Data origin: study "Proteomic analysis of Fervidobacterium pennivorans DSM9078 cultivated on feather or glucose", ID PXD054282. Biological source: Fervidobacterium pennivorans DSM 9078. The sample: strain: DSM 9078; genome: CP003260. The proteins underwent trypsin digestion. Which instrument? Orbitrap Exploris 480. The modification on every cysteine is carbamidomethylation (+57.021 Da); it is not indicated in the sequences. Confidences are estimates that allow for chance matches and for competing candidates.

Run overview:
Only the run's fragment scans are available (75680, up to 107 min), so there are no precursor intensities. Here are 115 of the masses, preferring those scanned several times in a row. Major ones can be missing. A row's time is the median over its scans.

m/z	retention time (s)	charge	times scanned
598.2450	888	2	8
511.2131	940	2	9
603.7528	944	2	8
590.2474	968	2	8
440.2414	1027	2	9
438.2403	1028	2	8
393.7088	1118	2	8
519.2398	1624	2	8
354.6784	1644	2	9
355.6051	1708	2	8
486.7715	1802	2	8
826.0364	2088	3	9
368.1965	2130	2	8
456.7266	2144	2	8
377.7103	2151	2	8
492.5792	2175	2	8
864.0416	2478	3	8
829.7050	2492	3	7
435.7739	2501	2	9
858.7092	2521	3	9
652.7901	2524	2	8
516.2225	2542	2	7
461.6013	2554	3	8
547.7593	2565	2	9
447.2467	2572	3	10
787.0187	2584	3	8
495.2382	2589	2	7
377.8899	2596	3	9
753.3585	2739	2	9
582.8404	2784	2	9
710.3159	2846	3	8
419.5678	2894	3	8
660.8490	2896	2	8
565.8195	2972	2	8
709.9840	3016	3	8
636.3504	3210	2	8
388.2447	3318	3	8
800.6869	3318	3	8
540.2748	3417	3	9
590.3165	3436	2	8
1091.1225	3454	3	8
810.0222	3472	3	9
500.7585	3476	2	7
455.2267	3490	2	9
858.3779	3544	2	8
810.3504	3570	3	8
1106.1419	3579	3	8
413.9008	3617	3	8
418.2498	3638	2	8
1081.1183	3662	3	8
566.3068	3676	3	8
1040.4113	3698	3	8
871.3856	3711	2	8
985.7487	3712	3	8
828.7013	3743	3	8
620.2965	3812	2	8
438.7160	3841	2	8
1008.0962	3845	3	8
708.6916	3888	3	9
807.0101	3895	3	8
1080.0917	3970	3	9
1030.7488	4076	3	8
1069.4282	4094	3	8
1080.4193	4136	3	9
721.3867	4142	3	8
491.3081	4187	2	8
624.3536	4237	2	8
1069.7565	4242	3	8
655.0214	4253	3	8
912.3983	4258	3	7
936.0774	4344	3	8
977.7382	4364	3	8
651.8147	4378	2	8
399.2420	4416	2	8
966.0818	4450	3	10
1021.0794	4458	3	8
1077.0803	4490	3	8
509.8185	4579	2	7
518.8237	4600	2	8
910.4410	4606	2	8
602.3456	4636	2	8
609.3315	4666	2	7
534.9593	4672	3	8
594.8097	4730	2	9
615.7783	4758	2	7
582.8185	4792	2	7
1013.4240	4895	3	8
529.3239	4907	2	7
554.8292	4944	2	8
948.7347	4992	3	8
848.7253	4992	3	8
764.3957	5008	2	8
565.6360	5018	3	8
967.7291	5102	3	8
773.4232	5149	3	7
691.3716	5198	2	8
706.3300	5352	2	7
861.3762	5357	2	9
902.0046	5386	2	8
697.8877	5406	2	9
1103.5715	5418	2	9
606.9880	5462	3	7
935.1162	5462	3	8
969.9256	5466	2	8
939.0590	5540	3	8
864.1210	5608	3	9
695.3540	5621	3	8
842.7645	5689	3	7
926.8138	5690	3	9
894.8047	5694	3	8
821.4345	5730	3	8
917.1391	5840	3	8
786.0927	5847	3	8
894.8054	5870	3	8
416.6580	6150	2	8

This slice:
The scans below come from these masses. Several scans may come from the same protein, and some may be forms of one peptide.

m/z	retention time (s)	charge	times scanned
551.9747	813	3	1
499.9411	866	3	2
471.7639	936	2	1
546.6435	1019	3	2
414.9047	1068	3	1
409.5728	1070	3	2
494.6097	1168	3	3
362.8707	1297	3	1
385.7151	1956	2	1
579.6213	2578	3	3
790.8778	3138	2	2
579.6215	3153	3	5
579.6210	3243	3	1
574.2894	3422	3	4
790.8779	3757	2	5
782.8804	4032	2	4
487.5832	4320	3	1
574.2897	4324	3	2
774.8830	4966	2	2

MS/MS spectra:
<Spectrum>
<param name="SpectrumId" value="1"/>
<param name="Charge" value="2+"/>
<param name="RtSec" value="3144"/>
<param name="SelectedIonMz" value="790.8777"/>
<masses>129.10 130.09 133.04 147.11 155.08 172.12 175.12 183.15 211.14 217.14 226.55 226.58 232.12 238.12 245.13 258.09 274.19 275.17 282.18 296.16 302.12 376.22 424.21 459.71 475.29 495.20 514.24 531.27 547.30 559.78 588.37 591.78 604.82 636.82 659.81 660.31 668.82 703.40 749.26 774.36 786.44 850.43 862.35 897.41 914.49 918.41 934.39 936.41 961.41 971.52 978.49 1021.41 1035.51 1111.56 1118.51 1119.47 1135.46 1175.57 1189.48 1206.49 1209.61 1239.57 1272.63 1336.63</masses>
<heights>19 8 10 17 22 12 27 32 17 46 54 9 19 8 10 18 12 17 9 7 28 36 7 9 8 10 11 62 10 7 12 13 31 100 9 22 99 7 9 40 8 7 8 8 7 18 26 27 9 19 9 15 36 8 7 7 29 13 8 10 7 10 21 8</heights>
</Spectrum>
Best candidate: MIPGM[Oxidation]GGAM[Oxidation]DLVTGAK
Match probability: 99%
Ion assignments: 129.10 [y1-H2O]; 130.09 [y1-NH3]; 147.11 [y1]; 217.14 [a2]; 245.13 [b2]; 275.17 [y3]; 302.12 [PGM[Oxidation] internal]; 376.22 [y4]; 475.29 [y5]; 559.78 [y12-CH4SO²⁺]; 588.37 [y6]; 591.78 [y12²⁺]; 636.82 [y14-CH4SO²⁺]; 659.81 [y14-H2O²⁺]; 668.82 [y14²⁺]; 703.40 [y7]; 786.44 [y8-CH4SO]; 850.43 [y8]; 971.52 [y11-CH4SO]; 978.49 [y10]; 1035.51 [y11]; 1175.57 [y13-CH4SO]; 1239.57 [y13]; 1272.63 [y14-CH4SO]; 1336.63 [y14]

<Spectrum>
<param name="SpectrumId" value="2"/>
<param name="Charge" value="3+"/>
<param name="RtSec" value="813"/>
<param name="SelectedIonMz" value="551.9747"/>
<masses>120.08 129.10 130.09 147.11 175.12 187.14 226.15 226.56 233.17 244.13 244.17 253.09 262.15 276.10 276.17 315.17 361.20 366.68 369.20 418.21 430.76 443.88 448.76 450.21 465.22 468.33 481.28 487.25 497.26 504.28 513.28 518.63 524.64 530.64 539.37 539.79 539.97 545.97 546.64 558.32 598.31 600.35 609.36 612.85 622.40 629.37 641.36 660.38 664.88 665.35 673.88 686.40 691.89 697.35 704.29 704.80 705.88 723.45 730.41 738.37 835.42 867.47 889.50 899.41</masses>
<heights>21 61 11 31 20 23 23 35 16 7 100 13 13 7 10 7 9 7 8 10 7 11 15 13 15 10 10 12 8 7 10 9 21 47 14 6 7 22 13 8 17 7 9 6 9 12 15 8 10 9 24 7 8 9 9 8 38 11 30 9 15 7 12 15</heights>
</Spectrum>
Best candidate: RVIVAM[Oxidation]THTAKGEPK
Match probability: 99%
Ion assignments: 120.08 [b2-NH3²⁺]; 129.10 [y1-H2O]; 130.09 [y1-NH3]; 147.11 [y1]; 226.15 [b4-NH3²⁺]; 244.17 [y2]; 315.17 [KGE internal]; 468.33 [b4]; 504.28 [b9-H2O²⁺]; 513.28 [b9²⁺]; 530.64 [prec-CH4SO³⁺]; 539.37 [b5]; 539.79 [b10-H2O²⁺]; 545.97 [prec-H2O³⁺]; 558.32 [y5]; 612.85 [b11²⁺]; 622.40 [b6-CH4SO]; 641.36 [b12²⁺]; 686.40 [b6]; 705.88 [b13²⁺]; 723.45 [b7-CH4SO]; 730.41 [y7]; 867.47 [y8]
Probably mixed in: LFHDKNPGM[Oxidation]TQGHR, charge 3, m/z 551.94; its peaks: 175.12 [y1]; 369.20 [y3]; 497.26 [y4]; 598.31 [y5]; 899.41 [y8]

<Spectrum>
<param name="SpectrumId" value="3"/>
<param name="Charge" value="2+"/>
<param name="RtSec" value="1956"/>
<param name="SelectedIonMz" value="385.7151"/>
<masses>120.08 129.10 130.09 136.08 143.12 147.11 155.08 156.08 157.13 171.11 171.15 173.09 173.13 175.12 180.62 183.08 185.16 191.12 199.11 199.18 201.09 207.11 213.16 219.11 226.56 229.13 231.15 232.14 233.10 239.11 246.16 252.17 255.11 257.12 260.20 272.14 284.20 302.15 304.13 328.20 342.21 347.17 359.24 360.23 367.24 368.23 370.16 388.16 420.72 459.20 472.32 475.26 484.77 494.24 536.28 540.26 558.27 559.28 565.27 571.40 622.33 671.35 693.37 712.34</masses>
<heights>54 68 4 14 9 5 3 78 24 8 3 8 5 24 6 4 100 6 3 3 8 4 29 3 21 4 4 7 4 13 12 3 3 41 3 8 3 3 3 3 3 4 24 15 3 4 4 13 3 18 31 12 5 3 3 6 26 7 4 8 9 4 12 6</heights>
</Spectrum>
Best candidate: VIVAMTH
Match probability: 99%
Ion assignments: 156.08 [y1]; 185.16 [a2]; 213.16 [b2]; 239.11 [y2-H2O]; 257.12 [y2]; 284.20 [IVA internal]; 302.15 [VAM internal]; 304.13 [AMT internal]; 370.16 [y3-H2O]; 388.16 [y3]; 459.20 [y4]; 540.26 [y5-H2O]; 558.27 [y5]; 671.35 [y6]

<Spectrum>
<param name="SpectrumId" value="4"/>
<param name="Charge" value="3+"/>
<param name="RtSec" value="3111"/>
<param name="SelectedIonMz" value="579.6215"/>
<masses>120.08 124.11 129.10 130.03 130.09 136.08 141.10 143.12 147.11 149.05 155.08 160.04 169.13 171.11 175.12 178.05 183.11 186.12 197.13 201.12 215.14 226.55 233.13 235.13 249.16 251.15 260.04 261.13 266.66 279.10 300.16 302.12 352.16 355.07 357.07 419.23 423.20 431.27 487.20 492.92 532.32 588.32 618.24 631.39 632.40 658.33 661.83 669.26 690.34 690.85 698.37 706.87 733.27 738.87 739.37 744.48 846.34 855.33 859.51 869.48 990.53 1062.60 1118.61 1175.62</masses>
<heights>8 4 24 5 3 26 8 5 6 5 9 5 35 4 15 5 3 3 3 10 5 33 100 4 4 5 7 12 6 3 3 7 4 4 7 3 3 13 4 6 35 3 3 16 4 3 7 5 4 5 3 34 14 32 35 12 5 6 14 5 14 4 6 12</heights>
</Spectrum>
Relative to scan 1, this peptide measures about 156.10 Da heavier. Moved by the same mass: scan 1's y3 to 431.27 (y4 here), y4 to 532.32 (y5 here), y5 to 631.39 (y6 here), y6 to 744.48 (y7 here), y7 to 859.51 (y8 here).
Best candidate: M[Oxidation]IPGM[Oxidation]GGAMDLVTGAKR
Match probability: 99%
Ion assignments: 155.08 [PG internal]; 175.12 [y1]; 183.11 [VT-H2O internal]; 197.13 [b2-CH4SO]; 201.12 [VT internal]; 233.13 [a2]; 261.13 [b2]; 266.66 [y5²⁺]; 302.12 [PGM[Oxidation] internal]; 431.27 [y4]; 487.20 [PGM[Oxidation]GGA internal]; 492.92 [y15³⁺]; 532.32 [y5]; 588.32 [y12²⁺]; 631.39 [y6]; 661.83 [y13²⁺]; 690.34 [y14²⁺]; 690.85 [y14²⁺ M+1]; 706.87 [y15-CH4SO²⁺]; 738.87 [y15²⁺]; 739.37 [y15²⁺ M+1]; 744.48 [y7]; 859.51 [y8]; 990.53 [y9]; 1118.61 [y11]; 1175.62 [y12]

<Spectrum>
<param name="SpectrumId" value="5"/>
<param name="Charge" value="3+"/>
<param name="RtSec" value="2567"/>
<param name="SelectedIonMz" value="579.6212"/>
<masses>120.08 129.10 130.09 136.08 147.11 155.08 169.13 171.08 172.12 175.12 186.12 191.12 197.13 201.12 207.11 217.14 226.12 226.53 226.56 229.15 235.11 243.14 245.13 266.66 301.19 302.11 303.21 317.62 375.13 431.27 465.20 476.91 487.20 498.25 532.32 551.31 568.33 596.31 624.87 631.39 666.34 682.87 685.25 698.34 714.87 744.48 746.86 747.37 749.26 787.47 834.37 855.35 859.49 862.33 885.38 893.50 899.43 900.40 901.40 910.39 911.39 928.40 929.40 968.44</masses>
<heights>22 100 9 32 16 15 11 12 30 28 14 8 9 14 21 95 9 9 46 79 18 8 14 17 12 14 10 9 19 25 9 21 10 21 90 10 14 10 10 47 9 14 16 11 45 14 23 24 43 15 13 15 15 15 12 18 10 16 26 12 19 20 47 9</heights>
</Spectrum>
Same precursor as scan 4, but 9 min earlier. A modification may sit on another residue here, which would move the fragments between the two sites. Recurring here: that scan's y1, y4, y5, y5²⁺ and y6.
Best candidate: MIPGM[Oxidation]GGAM[Oxidation]DLVTGAKR
Match probability: 99%
Ion assignments: 175.12 [y1]; 217.14 [a2]; 245.13 [b2]; 266.66 [y5²⁺]; 303.21 [y2]; 431.27 [y4]; 487.20 [PGM[Oxidation]GGA internal]; 498.25 [y15³⁺]; 532.32 [y5]; 596.31 [y12²⁺]; 631.39 [y6]; 666.34 [y14-CH4SO²⁺]; 698.34 [y14²⁺]; 714.87 [y15-CH4SO²⁺]; 746.86 [y15²⁺]; 747.37 [y15²⁺ M+1]

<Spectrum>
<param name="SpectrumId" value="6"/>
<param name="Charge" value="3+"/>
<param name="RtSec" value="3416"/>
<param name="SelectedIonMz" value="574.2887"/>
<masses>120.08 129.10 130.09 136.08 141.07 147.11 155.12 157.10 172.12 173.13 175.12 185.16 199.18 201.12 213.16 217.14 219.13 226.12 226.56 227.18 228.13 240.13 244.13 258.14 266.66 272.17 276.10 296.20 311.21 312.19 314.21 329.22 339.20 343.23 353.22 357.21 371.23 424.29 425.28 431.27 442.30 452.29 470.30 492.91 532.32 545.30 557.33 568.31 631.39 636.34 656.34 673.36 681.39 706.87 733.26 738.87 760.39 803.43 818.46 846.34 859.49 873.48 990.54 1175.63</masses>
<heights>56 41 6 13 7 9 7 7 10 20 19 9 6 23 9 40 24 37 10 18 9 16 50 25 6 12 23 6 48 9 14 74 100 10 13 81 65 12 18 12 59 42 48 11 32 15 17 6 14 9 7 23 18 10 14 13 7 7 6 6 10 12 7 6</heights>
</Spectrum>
Compared with scan 5, this peptide measures about 16.00 Da lighter. Shared peaks include that scan's y1, y4, y5, y5²⁺ and y6. Moved by the same mass, divided by the ion's charge: scan 5's y15²⁺ to 738.87, y15³⁺ to 492.91.
Best candidate: MIPGM[Oxidation]GGAMDLVTGAKR
Match probability: 85%
Not ruled out: something unlisted, 15%
Ion assignments: 175.12 [y1]; 217.14 [a2]; 266.66 [y5²⁺]; 431.27 [y4]; 492.91 [y15³⁺]; 532.32 [y5]; 631.39 [y6]; 706.87 [y15-CH4SO²⁺]; 738.87 [y15²⁺]; 859.49 [y8]; 990.54 [y9]; 1175.63 [y12]
Probably mixed in: KINPDIPASLQEQIR, charge 3, m/z 574.66; its peaks: 545.30 [y4]; 568.31 [b5]; 673.36 [y5]; 681.39 [b6]; 873.48 [y7]

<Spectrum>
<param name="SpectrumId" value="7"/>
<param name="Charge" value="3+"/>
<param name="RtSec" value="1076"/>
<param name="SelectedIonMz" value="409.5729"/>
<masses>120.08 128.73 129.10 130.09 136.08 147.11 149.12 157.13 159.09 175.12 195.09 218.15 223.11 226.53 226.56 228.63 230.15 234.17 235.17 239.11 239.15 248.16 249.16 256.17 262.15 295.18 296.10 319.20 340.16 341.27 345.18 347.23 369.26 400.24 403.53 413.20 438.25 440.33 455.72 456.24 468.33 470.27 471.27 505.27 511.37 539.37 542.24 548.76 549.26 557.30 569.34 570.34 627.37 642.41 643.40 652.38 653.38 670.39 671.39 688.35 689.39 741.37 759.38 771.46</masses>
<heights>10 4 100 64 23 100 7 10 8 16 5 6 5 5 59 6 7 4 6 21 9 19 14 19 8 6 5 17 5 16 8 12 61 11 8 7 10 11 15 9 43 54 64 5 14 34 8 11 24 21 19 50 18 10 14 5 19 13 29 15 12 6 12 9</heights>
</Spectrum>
Compared with scan 2, the neutral mass is about 427.21 Da lighter. Shared peaks include that scan's b4, b5 and y1.
Best candidate: RVIVAMTHTAK
Match probability: 99%
Ion assignments: 120.08 [b2-NH3²⁺]; 129.10 [y1-H2O]; 130.09 [y1-NH3]; 147.11 [y1]; 218.15 [y2]; 228.63 [y4²⁺]; 239.15 [b2-NH3]; 256.17 [b2]; 319.20 [y3]; 340.16 [THT internal]; 341.27 [a3]; 369.26 [b3]; 438.25 [y4-H2O]; 440.33 [a4]; 468.33 [b4]; 511.37 [a5]; 539.37 [b5]; 557.30 [y5]; 642.41 [a6]; 652.38 [b6-H2O]; 653.38 [b6-NH3]; 670.39 [b6]; 688.35 [y6]; 741.37 [y7-H2O]; 759.38 [y7]; 771.46 [b7]

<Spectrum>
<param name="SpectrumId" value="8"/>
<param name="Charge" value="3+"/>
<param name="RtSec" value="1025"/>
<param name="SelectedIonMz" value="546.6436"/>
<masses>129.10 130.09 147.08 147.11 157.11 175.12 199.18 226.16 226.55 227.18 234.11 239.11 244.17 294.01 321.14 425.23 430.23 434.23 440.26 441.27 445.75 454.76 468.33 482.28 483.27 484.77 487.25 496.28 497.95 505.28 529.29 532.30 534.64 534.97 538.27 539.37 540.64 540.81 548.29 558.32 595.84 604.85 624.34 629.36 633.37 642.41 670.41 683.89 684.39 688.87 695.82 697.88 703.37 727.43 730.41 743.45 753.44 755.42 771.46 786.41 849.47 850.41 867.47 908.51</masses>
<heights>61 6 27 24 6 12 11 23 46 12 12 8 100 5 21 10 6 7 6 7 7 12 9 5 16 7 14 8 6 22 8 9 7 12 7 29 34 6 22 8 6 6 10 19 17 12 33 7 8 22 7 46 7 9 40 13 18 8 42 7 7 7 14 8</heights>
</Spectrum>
Against scan 2, the neutral mass is about 15.99 Da lighter. Shared peaks include scan 2's b4, b5, y1, y2, y5, y7 and y8. Moved by the same mass, divided by the ion's charge: scan 2's b6 to 670.41, b9²⁺ to 505.28, b11²⁺ to 604.85, b12²⁺ to 633.37, b13²⁺ to 697.88.
Best candidate: RVIVAMTHTAKGEPK
Match probability: 99%
Ion assignments: 129.10 [y1-H2O]; 130.09 [y1-NH3]; 147.11 [y1]; 226.16 [b4-NH3²⁺]; 239.11 [TH internal]; 244.17 [y2]; 425.23 [y8-H2O²⁺]; 430.23 [y4]; 434.23 [y8²⁺]; 445.75 [b8-H2O²⁺]; 454.76 [b8²⁺]; 468.33 [b4]; 484.77 [y9²⁺]; 496.28 [b9-H2O²⁺]; 505.28 [b9²⁺]; 532.30 [b10-NH3²⁺]; 539.37 [b5]; 540.64 [prec-H2O³⁺]; 540.81 [b10²⁺]; 558.32 [y5]; 595.84 [b11-H2O²⁺]; 604.85 [b11²⁺]; 629.36 [y6]; 633.37 [b12²⁺]; 642.41 [a6]; 670.41 [b6]; 688.87 [b13-H2O²⁺]; 697.88 [b13²⁺]; 730.41 [y7]; 743.45 [a7]; 753.44 [b7-H2O]; 771.46 [b7]; 867.47 [y8]; 908.51 [b8]

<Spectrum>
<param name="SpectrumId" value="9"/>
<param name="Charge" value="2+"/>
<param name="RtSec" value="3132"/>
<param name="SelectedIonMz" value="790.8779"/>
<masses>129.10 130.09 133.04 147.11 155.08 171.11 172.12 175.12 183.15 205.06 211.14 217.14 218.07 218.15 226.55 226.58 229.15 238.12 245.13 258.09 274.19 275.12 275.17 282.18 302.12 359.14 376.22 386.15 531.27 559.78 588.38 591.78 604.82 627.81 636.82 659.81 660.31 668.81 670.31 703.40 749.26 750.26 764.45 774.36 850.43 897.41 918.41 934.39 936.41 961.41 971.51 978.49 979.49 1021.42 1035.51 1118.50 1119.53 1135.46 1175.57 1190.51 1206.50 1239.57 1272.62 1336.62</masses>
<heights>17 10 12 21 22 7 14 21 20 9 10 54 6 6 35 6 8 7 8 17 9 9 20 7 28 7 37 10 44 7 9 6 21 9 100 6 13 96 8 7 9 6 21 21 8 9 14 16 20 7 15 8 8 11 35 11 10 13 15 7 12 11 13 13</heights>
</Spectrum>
Same precursor as scan 1 and at about the same time. Shared peaks include that scan's y7, y8, y10, y11, y12²⁺, y13, y14 and y14²⁺.
Best candidate: MIPGM[Oxidation]GGAM[Oxidation]DLVTGAK
Match probability: 99%
Ion assignments: 129.10 [y1-H2O]; 130.09 [y1-NH3]; 147.11 [y1]; 217.14 [a2]; 218.15 [y2]; 245.13 [b2]; 275.17 [y3]; 302.12 [PGM[Oxidation] internal]; 359.14 [PGM[Oxidation]G internal]; 376.22 [y4]; 559.78 [y12-CH4SO²⁺]; 588.38 [y6]; 591.78 [y12²⁺]; 636.82 [y14-CH4SO²⁺]; 659.81 [y14-H2O²⁺]; 660.31 [y14-NH3²⁺]; 668.81 [y14²⁺]; 703.40 [y7]; 850.43 [y8]; 971.51 [y11-CH4SO]; 978.49 [y10]; 979.49 [y10 M+1]; 1035.51 [y11]; 1175.57 [y13-CH4SO]; 1239.57 [y13]; 1272.62 [y14-CH4SO]; 1336.62 [y14]

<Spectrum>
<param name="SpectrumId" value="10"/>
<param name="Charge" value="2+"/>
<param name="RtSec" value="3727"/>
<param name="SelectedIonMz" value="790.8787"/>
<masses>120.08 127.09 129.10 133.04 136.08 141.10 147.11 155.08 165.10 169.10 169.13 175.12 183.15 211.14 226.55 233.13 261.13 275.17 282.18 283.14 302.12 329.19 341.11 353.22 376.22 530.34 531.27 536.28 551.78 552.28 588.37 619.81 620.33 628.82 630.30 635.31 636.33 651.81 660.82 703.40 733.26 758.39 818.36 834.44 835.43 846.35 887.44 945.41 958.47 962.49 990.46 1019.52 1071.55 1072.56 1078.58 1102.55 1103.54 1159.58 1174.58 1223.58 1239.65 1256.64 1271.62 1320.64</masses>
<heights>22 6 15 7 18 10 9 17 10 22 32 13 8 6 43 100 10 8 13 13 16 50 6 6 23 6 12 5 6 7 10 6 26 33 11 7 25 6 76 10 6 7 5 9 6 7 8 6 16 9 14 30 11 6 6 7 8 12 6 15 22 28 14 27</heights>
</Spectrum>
The same precursor as scan 9, but 10 min later. A modification may sit on another residue here, which would move the fragments between the two sites. Shared peaks include that scan's y1, y3, y4, y6 and y7.
Best candidate: M[Oxidation]IPGM[Oxidation]GGAMDLVTGAK
Match probability: 99%
Ion assignments: 129.10 [y1-H2O]; 147.11 [y1]; 233.13 [a2]; 261.13 [b2]; 275.17 [y3]; 302.12 [PGM[Oxidation] internal]; 376.22 [y4]; 588.37 [y6]; 628.82 [y14-CH4SO²⁺]; 651.81 [y14-H2O²⁺]; 660.82 [y14²⁺]; 703.40 [y7]; 834.44 [y8]; 962.49 [y10]; 1019.52 [y11]; 1102.55 [y12-CH4SO]; 1159.58 [y13-CH4SO]; 1223.58 [y13]; 1256.64 [y14-CH4SO]; 1320.64 [y14]

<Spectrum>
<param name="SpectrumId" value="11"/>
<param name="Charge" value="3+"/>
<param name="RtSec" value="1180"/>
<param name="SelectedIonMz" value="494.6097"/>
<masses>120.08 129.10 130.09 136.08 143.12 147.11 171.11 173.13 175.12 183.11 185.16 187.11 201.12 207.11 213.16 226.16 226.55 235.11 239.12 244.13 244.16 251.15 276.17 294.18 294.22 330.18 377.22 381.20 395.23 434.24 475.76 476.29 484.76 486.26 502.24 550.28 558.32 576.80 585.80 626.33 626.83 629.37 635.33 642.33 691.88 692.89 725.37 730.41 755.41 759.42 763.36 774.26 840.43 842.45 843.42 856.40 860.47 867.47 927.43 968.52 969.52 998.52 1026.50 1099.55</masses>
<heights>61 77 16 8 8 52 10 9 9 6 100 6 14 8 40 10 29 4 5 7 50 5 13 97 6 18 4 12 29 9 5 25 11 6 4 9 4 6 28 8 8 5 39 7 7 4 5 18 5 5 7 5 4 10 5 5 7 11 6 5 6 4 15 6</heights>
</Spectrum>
Compared with scan 8, the neutral mass is about 156.10 Da lighter. The peaks in common include scan 8's y1, y2, y5, y6, y7, y8, y8²⁺ and y9²⁺.
Best candidate: VIVAMTHTAKGEPK
Match probability: 99%
Ion assignments: 129.10 [y1-H2O]; 130.09 [y1-NH3]; 143.12 [VA-CO internal]; 147.11 [y1]; 171.11 [VA internal]; 185.16 [a2]; 187.11 [y3²⁺]; 213.16 [b2]; 226.16 [y2-H2O]; 239.12 [TH internal]; 244.16 [y2]; 294.22 [b3-H2O]; 434.24 [y8²⁺]; 475.76 [y9-H2O²⁺]; 484.76 [y9²⁺]; 550.28 [y10²⁺]; 558.32 [y5]; 576.80 [y11-H2O²⁺]; 585.80 [y11²⁺]; 626.33 [y12-H2O²⁺]; 626.83 [y12-H2O²⁺ M+1]; 629.37 [y6]; 635.33 [y12²⁺]; 691.88 [y13²⁺]; 730.41 [y7]; 867.47 [y8]; 968.52 [y9]; 969.52 [y9 M+1]; 1099.55 [y10]

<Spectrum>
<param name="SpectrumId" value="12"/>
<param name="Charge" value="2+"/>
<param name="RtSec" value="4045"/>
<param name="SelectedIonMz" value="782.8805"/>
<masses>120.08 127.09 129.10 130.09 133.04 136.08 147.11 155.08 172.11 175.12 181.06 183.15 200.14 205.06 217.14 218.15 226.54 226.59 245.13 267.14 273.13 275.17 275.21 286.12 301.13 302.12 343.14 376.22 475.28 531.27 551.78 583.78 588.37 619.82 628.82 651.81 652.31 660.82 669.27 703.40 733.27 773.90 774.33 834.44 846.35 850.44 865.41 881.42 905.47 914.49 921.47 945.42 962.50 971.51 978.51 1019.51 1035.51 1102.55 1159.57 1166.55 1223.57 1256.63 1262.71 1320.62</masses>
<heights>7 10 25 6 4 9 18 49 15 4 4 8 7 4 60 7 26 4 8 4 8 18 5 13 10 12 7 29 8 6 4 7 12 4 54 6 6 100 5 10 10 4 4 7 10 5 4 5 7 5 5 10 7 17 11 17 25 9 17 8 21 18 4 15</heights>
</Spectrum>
Against scan 1, the neutral mass is about 15.99 Da lighter. The peaks in common include that scan's b2, y1, y3, y4, y5, y6 and y7. Moved by the same mass, divided by the ion's charge: that scan's y8 to 834.44, y10 to 962.50, y11 to 1019.51, y12²⁺ to 583.78, y13 to 1223.57.
Best candidate: MIPGM[Oxidation]GGAMDLVTGAK
Match probability: 95%
Ion assignments: 127.09 [PG-CO internal]; 129.10 [y1-H2O]; 130.09 [y1-NH3]; 147.11 [y1]; 155.08 [PG internal]; 200.14 [y2-H2O]; 205.06 [GM[Oxidation] internal]; 217.14 [a2]; 218.15 [y2]; 245.13 [b2]; 275.17 [y3]; 302.12 [PGM[Oxidation] internal]; 376.22 [y4]; 475.28 [y5]; 551.78 [y12-CH4SO²⁺]; 583.78 [y12²⁺]; 588.37 [y6]; 628.82 [y14-CH4SO²⁺]; 651.81 [y14-H2O²⁺]; 652.31 [y14-NH3²⁺]; 660.82 [y14²⁺]; 703.40 [y7]; 834.44 [y8]; 905.47 [y9]; 962.50 [y10]; 1019.51 [y11]; 1102.55 [y12-CH4SO]; 1159.57 [y13-CH4SO]; 1166.55 [y12]; 1223.57 [y13]; 1256.63 [y14-CH4SO]; 1320.62 [y14]

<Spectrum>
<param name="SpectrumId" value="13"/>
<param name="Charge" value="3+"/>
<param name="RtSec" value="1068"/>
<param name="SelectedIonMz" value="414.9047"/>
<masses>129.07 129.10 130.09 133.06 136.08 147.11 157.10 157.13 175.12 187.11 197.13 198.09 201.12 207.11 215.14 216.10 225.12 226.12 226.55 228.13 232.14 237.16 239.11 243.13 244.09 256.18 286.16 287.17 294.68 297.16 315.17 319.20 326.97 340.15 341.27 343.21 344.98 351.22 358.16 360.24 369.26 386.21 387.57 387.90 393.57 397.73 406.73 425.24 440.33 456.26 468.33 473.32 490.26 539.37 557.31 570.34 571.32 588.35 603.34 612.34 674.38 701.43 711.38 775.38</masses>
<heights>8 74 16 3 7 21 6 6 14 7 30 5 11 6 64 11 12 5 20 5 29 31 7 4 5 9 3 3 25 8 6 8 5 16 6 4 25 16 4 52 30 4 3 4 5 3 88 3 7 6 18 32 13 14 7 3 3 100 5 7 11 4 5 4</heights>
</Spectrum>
Compared with scan 7, the neutral mass is about 16.00 Da heavier. The peaks in common include scan 7's b2, b3, b4, b5, y1, y3 and y5. Moved by the same mass: that scan's y7 to 775.38.
Best candidate: RVIVAM[Oxidation]THTAK
Match probability: 99%
Ion assignments: 129.10 [y1-H2O]; 130.09 [y1-NH3]; 147.11 [y1]; 201.12 [y2-NH3]; 256.18 [b2]; 319.20 [y3]; 341.27 [a3]; 369.26 [b3]; 393.57 [prec-CH4SO³⁺]; 440.33 [a4]; 456.26 [y4]; 468.33 [b4]; 539.37 [b5]; 557.31 [y5]; 711.38 [y7-CH4SO]; 775.38 [y7]

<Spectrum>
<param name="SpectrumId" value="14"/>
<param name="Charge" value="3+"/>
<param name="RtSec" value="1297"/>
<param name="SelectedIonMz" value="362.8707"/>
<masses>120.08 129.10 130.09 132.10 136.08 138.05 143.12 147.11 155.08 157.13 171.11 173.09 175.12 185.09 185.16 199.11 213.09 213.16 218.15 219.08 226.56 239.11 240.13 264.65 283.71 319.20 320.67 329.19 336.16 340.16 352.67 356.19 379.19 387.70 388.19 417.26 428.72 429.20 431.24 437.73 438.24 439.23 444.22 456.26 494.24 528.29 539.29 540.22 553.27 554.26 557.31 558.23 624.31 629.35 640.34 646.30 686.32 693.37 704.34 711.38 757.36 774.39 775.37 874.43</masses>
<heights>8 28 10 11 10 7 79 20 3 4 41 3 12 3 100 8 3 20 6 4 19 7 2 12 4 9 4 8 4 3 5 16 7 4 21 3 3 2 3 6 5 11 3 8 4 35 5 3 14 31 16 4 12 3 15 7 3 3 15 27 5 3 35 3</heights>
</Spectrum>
Compared with scan 13, the neutral mass is about 156.10 Da lighter. The peaks in common include that scan's y1, y3, y4, y5 and y7. Moved by the same mass: scan 13's b3 to 213.16 (b2 here).
Best candidate: VIVAM[Oxidation]THTAK
Match probability: 99%
Ion assignments: 129.10 [y1-H2O]; 130.09 [y1-NH3]; 147.11 [y1]; 185.16 [a2]; 213.16 [b2]; 218.15 [y2]; 319.20 [y3]; 320.67 [y6-CH4SO²⁺]; 340.16 [THT internal]; 352.67 [y6²⁺]; 356.19 [y7-CH4SO²⁺]; 379.19 [y7-H2O²⁺]; 388.19 [y7²⁺]; 428.72 [y8-H2O²⁺]; 437.73 [y8²⁺]; 438.24 [y4-H2O]; 439.23 [y4-NH3]; 456.26 [y4]; 539.29 [y5-H2O]; 557.31 [y5]; 640.34 [y6-CH4SO]; 686.32 [y6-H2O]; 704.34 [y6]; 711.38 [y7-CH4SO]; 757.36 [y7-H2O]; 775.37 [y7]; 874.43 [y8]

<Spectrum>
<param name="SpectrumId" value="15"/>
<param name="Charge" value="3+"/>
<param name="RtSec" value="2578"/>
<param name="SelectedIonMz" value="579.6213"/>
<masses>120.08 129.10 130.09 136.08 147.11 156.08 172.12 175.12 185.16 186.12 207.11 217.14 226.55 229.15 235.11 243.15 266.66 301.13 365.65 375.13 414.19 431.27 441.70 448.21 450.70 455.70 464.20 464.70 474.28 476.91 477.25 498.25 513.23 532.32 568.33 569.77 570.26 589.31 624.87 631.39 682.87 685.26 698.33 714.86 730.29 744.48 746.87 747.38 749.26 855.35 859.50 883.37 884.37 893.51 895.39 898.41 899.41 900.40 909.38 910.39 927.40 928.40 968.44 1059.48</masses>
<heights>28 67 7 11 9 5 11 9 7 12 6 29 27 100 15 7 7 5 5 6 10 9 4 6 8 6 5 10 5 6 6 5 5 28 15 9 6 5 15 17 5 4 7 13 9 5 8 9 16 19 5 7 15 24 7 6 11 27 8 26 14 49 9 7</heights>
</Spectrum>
The same precursor as scan 5 and at about the same time. Recurring here: scan 5's y1, y4, y5, y5²⁺, y6, y15²⁺ and y15³⁺.
Best candidate: MIPGM[Oxidation]GGAM[Oxidation]DLVTGAKR
Match probability: 85%
Not ruled out: something unlisted, 15%
Ion assignments: 175.12 [y1]; 217.14 [a2]; 266.66 [y5²⁺]; 431.27 [y4]; 498.25 [y15³⁺]; 532.32 [y5]; 631.39 [y6]; 714.86 [y15-CH4SO²⁺]; 744.48 [y7]; 746.87 [y15²⁺]; 859.50 [y8]

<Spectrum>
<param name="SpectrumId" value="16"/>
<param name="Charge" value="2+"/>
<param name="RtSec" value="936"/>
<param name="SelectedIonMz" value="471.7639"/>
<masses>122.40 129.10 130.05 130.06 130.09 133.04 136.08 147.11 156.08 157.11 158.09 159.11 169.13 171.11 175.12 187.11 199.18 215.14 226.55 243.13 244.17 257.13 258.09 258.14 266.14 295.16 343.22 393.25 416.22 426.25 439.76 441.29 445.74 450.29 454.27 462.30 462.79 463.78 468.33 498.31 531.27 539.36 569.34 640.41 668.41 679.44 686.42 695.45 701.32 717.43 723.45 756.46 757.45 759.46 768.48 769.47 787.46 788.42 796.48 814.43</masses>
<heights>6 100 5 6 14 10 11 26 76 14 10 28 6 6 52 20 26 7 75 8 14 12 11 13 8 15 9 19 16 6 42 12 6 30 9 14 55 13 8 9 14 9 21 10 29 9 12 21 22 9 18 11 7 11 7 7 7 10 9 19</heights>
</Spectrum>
Against scan 13, this peptide measures about 300.18 Da lighter. The peaks in common include scan 13's b4 and b5. Moved by the same mass: that scan's y4 to 156.08 (y1 here), y5 to 257.13 (y2 here).
Best candidate: RVIVAM[Oxidation]TH
Match probability: 55%
Not ruled out: something unlisted, 45%
Ion assignments: 156.08 [y1]; 257.13 [y2]; 439.76 [prec-CH4SO²⁺]; 468.33 [b4]; 539.36 [b5]; 686.42 [b6]; 723.45 [b7-CH4SO]; 759.46 [a7]; 787.46 [b7]

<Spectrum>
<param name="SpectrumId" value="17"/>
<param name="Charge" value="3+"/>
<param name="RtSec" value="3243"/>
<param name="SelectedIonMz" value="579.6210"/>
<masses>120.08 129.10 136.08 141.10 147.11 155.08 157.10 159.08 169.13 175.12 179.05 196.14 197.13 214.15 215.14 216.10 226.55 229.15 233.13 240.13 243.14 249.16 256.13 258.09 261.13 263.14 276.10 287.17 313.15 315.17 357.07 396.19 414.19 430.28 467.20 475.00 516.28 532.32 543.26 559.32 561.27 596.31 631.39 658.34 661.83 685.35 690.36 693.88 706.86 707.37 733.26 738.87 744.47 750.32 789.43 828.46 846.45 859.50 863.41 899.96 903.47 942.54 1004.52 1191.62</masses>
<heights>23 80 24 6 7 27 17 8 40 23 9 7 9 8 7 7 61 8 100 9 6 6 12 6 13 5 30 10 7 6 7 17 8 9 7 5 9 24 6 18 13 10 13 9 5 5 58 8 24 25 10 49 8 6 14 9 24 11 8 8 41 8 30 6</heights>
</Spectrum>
The same precursor as scan 5, but 11 min later. A modification may sit on another residue here, which would move the fragments between the two sites. Shared peaks include scan 5's y1, y5, y6 and y12²⁺.
Best candidate: M[Oxidation]IPGMGGAM[Oxidation]DLVTGAKR
Match probability: 99%
Ion assignments: 175.12 [y1]; 197.13 [b2-CH4SO]; 233.13 [a2]; 261.13 [b2]; 276.10 [GAM[Oxidation] internal]; 532.32 [y5]; 596.31 [y12²⁺]; 631.39 [y6]; 661.83 [y13²⁺]; 738.87 [y15²⁺]; 744.47 [y7]; 859.50 [y8]; 942.54 [y9-CH4SO]; 1191.62 [y12]

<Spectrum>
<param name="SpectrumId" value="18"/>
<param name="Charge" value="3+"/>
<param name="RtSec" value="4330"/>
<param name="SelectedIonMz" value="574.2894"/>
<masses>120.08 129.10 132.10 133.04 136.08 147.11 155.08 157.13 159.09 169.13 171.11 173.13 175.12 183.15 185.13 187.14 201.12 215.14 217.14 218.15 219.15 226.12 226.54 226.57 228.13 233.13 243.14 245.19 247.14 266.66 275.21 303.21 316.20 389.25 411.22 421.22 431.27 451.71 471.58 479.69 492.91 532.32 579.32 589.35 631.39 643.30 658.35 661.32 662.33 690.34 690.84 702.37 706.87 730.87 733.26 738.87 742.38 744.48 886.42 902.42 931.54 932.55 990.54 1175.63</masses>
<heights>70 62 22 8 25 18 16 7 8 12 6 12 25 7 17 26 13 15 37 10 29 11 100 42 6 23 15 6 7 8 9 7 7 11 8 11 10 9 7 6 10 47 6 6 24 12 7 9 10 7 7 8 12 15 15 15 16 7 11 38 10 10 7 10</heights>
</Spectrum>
Same precursor as scan 6, but 15 min later. Shared peaks include that scan's y4, y5, y5²⁺, y6, y9, y12, y15²⁺ and y15³⁺.
Best candidate: MIPGM[Oxidation]GGAMDLVTGAKR
Match probability: 90%
Not ruled out: M[Oxidation]IPGMGGAMDLVTGAKR, 5%
Ion assignments for the leading candidate: 175.12 [y1]; 217.14 [a2]; 266.66 [y5²⁺]; 303.21 [y2]; 316.20 [y6²⁺]; 431.27 [y4]; 492.91 [y15³⁺]; 532.32 [y5]; 631.39 [y6]; 658.35 [y14-CH4SO²⁺]; 690.34 [y14²⁺]; 690.84 [y14²⁺ M+1]; 706.87 [y15-CH4SO²⁺]; 738.87 [y15²⁺]; 744.48 [y7]; 990.54 [y9]; 1175.63 [y12]

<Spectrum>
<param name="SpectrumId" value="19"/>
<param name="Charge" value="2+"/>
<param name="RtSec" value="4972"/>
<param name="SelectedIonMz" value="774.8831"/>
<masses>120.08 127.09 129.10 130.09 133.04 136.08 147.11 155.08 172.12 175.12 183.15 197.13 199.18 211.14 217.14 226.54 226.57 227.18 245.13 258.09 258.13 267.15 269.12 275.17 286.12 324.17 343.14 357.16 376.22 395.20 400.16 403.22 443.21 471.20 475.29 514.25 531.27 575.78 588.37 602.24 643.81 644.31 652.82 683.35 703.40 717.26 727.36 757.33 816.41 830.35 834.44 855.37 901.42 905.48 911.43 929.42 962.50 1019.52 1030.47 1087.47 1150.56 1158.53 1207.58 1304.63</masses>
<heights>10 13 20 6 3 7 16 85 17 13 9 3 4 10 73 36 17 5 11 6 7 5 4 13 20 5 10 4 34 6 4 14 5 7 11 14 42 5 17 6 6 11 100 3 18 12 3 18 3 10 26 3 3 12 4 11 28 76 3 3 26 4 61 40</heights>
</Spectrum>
Against scan 12, the neutral mass is about 15.99 Da lighter. Recurring here: scan 12's y4, y5, y6, y7, y8, y9, y10 and y11. Shifted by that mass, divided by the ion's charge: scan 12's y12 to 1150.56, y12²⁺ to 575.78, y13 to 1207.58, y14 to 1304.63, y14²⁺ to 652.82.
Best candidate: MIPGMGGAMDLVTGAK
Match probability: 99%
Ion assignments: 127.09 [PG-CO internal]; 129.10 [y1-H2O]; 130.09 [y1-NH3]; 147.11 [y1]; 155.08 [PG internal]; 183.15 [IP-CO internal]; 211.14 [IP internal]; 217.14 [a2]; 245.13 [b2]; 275.17 [y3]; 286.12 [PGM internal]; 343.14 [PGMG internal]; 376.22 [y4]; 400.16 [PGMGG internal]; 471.20 [PGMGGA internal]; 475.29 [y5]; 575.78 [y12²⁺]; 588.37 [y6]; 643.81 [y14-H2O²⁺]; 644.31 [y14-NH3²⁺]; 652.82 [y14²⁺]; 703.40 [y7]; 834.44 [y8]; 905.48 [y9]; 962.50 [y10]; 1019.52 [y11]; 1150.56 [y12]; 1207.58 [y13]; 1304.63 [y14]

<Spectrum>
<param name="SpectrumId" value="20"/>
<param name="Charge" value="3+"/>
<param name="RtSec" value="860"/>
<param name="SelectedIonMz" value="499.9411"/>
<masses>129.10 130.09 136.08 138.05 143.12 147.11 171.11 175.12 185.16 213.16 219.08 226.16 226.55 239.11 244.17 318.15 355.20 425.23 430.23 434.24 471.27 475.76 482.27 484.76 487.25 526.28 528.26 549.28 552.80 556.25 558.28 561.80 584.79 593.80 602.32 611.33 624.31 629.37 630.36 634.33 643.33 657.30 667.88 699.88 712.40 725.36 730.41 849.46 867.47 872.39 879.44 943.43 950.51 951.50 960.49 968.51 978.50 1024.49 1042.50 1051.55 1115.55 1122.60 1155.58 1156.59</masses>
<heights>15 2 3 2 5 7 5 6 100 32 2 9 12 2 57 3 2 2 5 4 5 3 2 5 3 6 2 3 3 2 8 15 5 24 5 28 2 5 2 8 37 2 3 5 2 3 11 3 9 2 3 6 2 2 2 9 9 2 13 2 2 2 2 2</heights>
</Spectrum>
Relative to scan 11, the neutral mass is about 15.99 Da heavier. Recurring here: that scan's y1, y2, y6, y7, y8, y8²⁺, y9 and y9²⁺. Moved by the same mass, divided by the ion's charge: scan 11's y10 to 1115.55, y10²⁺ to 558.28, y11²⁺ to 593.80, y12²⁺ to 643.33, y13²⁺ to 699.88.
Best candidate: VIVAM[Oxidation]THTAKGEPK
Match probability: 99%
Ion assignments: 129.10 [y1-H2O]; 130.09 [y1-NH3]; 143.12 [VA-CO internal]; 147.11 [y1]; 171.11 [VA internal]; 185.16 [a2]; 213.16 [b2]; 219.08 [AM[Oxidation] internal]; 226.16 [y2-H2O]; 239.11 [TH internal]; 244.17 [y2]; 318.15 [VAM[Oxidation] internal]; 355.20 [y3-H2O]; 425.23 [y8-H2O²⁺]; 430.23 [y4]; 434.24 [y8²⁺]; 475.76 [y9-H2O²⁺]; 484.76 [y9²⁺]; 526.28 [b10-NH3²⁺]; 549.28 [y10-H2O²⁺]; 558.28 [y10²⁺]; 561.80 [y11-CH4SO²⁺]; 584.79 [y11-H2O²⁺]; 593.80 [y11²⁺]; 611.33 [y12-CH4SO²⁺]; 629.37 [y6]; 634.33 [y12-H2O²⁺]; 643.33 [y12²⁺]; 667.88 [y13-CH4SO²⁺]; 699.88 [y13²⁺]; 712.40 [y7-H2O]; 730.41 [y7]; 849.46 [y8-H2O]; 867.47 [y8]; 950.51 [y9-H2O]; 951.50 [y9-NH3]; 968.51 [y9]; 1051.55 [b10-NH3]; 1115.55 [y10]; 1122.60 [y11-CH4SO]

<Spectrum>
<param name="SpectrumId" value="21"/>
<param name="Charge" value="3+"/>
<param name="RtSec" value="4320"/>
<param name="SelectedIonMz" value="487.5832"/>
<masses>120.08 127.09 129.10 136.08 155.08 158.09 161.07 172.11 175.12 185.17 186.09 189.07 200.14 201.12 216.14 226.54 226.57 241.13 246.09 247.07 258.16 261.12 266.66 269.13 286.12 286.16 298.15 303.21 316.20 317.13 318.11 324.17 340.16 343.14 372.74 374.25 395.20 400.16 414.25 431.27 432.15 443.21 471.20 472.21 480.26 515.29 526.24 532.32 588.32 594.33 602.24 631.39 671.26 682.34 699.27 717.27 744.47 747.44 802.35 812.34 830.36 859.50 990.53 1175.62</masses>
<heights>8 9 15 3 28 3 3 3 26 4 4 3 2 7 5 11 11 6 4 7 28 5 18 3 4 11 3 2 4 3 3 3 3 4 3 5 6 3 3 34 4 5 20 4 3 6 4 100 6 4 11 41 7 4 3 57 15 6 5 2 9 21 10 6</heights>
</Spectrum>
Relative to scan 6, the neutral mass is about 260.12 Da lighter. The peaks in common include that scan's y1, y4, y5, y5²⁺, y6, y8, y9 and y12.
Best candidate: PGMGGAMDLVTGAKR
Match probability: 99%
Ion assignments: 127.09 [a2]; 155.08 [b2]; 158.09 [y1-NH3]; 161.07 [GM-CO internal]; 175.12 [y1]; 186.09 [GGA internal]; 189.07 [GM internal]; 200.14 [AK internal]; 201.12 [VT internal]; 216.14 [y4²⁺]; 246.09 [GMG internal]; 247.07 [MD internal]; 266.66 [y5²⁺]; 286.12 [b3]; 303.21 [y2]; 316.20 [y6²⁺]; 317.13 [MGGA internal]; 318.11 [AMD internal]; 343.14 [b4]; 372.74 [y7²⁺]; 374.25 [y3]; 400.16 [b5]; 414.25 [y4-NH3]; 431.27 [y4]; 443.21 [a6]; 471.20 [b6]; 515.29 [y5-NH3]; 532.32 [y5]; 588.32 [y12²⁺]; 602.24 [b7]; 631.39 [y6]; 682.34 [y14²⁺]; 717.27 [b8]; 744.47 [y7]; 802.35 [a9]; 812.34 [b9-H2O]; 830.36 [b9]; 859.50 [y8]; 990.53 [y9]; 1175.62 [y12]

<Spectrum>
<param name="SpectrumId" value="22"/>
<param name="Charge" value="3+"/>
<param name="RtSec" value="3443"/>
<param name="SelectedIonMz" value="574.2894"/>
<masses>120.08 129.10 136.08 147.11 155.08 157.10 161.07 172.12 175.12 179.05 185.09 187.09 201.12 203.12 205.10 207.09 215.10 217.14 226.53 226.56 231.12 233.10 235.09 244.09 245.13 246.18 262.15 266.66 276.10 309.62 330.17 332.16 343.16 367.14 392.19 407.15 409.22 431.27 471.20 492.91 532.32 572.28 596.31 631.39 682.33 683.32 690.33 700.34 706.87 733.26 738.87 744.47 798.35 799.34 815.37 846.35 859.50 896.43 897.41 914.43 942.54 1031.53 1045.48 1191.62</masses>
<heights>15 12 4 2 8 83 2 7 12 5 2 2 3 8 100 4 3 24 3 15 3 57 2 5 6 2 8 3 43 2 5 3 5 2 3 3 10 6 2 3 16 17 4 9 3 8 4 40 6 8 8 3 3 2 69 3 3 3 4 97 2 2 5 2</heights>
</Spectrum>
The same precursor as scan 18, but 15 min earlier. A modification may sit on another residue here, which would move the fragments between the two sites. Shared peaks include scan 18's y4, y5, y5²⁺, y6, y7, y14²⁺, y15²⁺ and y15³⁺.
Best candidate: MIPGMGGAM[Oxidation]DLVTGAKR
Match probability: 90%
Ion assignments: 175.12 [y1]; 217.14 [a2]; 245.13 [b2]; 266.66 [y5²⁺]; 431.27 [y4]; 492.91 [y15³⁺]; 532.32 [y5]; 596.31 [y12²⁺]; 631.39 [y6]; 690.33 [y14²⁺]; 706.87 [y15-CH4SO²⁺]; 738.87 [y15²⁺]; 744.47 [y7]; 859.50 [y8]; 942.54 [y9-CH4SO]; 1191.62 [y12]
Probably mixed in: TMVDQYFSR, charge 2, m/z 573.77; its peaks: 233.10 [b2]; 262.15 [y2]; 332.16 [b3]; 409.22 [y3]; 572.28 [y4]; 700.34 [y5]; 815.37 [y6]; 914.43 [y7]; 1045.48 [y8]

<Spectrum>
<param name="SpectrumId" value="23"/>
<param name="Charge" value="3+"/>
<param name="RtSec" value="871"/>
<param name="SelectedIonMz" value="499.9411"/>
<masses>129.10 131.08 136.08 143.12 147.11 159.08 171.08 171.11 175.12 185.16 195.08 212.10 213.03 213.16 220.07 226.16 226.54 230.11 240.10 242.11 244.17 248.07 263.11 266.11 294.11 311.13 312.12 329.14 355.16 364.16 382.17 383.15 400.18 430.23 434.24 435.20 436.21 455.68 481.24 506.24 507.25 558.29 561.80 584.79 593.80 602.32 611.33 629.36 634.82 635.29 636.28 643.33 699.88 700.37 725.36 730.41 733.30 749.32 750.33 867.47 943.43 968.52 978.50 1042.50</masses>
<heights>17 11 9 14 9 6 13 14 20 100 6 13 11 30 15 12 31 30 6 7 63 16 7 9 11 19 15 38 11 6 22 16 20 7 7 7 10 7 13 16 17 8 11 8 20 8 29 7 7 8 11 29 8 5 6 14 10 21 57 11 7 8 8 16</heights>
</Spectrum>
The same precursor as scan 20 and at about the same time. Shared peaks include that scan's y7, y8, y8²⁺, y9, y10²⁺, y11²⁺, y12²⁺ and y13²⁺.
Best candidate: VIVAM[Oxidation]THTAKGEPK
Match probability: 99%
Ion assignments: 129.10 [y1-H2O]; 147.11 [y1]; 185.16 [a2]; 213.16 [b2]; 226.16 [y2-H2O]; 244.17 [y2]; 430.23 [y4]; 434.24 [y8²⁺]; 558.29 [y10²⁺]; 561.80 [y11-CH4SO²⁺]; 584.79 [y11-H2O²⁺]; 593.80 [y11²⁺]; 611.33 [y12-CH4SO²⁺]; 629.36 [y6]; 634.82 [y12-NH3²⁺]; 643.33 [y12²⁺]; 699.88 [y13²⁺]; 730.41 [y7]; 867.47 [y8]; 968.52 [y9]

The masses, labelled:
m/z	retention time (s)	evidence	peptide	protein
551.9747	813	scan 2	RVIVAM[Oxidation]THTAKGEPK	3-oxoacid CoA-transferase, B subunit (H9UAY2)
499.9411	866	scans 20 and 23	VIVAM[Oxidation]THTAKGEPK	3-oxoacid CoA-transferase, B subunit (H9UAY2)
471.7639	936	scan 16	RVIVAM[Oxidation]TH (uncertain)	3-oxoacid CoA-transferase, B subunit (H9UAY2), if the peptide is right
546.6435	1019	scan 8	RVIVAMTHTAKGEPK	3-oxoacid CoA-transferase, B subunit (H9UAY2)
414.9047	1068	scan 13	RVIVAM[Oxidation]THTAK	3-oxoacid CoA-transferase, B subunit (H9UAY2)
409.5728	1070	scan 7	RVIVAMTHTAK	3-oxoacid CoA-transferase, B subunit (H9UAY2)
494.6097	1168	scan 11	VIVAMTHTAKGEPK	3-oxoacid CoA-transferase, B subunit (H9UAY2)
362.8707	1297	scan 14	VIVAM[Oxidation]THTAK	3-oxoacid CoA-transferase, B subunit (H9UAY2)
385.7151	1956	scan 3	VIVAMTH	3-oxoacid CoA-transferase, B subunit (H9UAY2)
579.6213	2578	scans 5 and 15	MIPGM[Oxidation]GGAM[Oxidation]DLVTGAKR	3-oxoacid CoA-transferase, B subunit (H9UAY2)
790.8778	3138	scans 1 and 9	MIPGM[Oxidation]GGAM[Oxidation]DLVTGAK	3-oxoacid CoA-transferase, B subunit (H9UAY2)
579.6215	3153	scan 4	M[Oxidation]IPGM[Oxidation]GGAMDLVTGAKR	3-oxoacid CoA-transferase, B subunit (H9UAY2)
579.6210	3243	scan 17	M[Oxidation]IPGMGGAM[Oxidation]DLVTGAKR	3-oxoacid CoA-transferase, B subunit (H9UAY2)
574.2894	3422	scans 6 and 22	MIPGMGGAM[Oxidation]DLVTGAKR	3-oxoacid CoA-transferase, B subunit (H9UAY2)
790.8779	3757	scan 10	M[Oxidation]IPGM[Oxidation]GGAMDLVTGAK	3-oxoacid CoA-transferase, B subunit (H9UAY2)
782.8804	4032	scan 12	MIPGM[Oxidation]GGAMDLVTGAK	3-oxoacid CoA-transferase, B subunit (H9UAY2)
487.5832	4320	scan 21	PGMGGAMDLVTGAKR	3-oxoacid CoA-transferase, B subunit (H9UAY2)
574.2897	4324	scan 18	MIPGM[Oxidation]GGAMDLVTGAKR (site uncertain)	3-oxoacid CoA-transferase, B subunit (H9UAY2)
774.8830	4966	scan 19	MIPGMGGAMDLVTGAK	3-oxoacid CoA-transferase, B subunit (H9UAY2)

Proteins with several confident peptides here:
- Scans 1, 2, 3, 4, 5, 6, 7, 8, 9, 10, 11, 12, 13, 14, 15, 17, 18, 19, 20, 21, 22 and 23: 8 peptides of 3-oxoacid CoA-transferase, B subunit (Ferpe_0537, H9UAY2). These scans cover residues 123-153 of its 216 residues. Scan 16 may belong here too.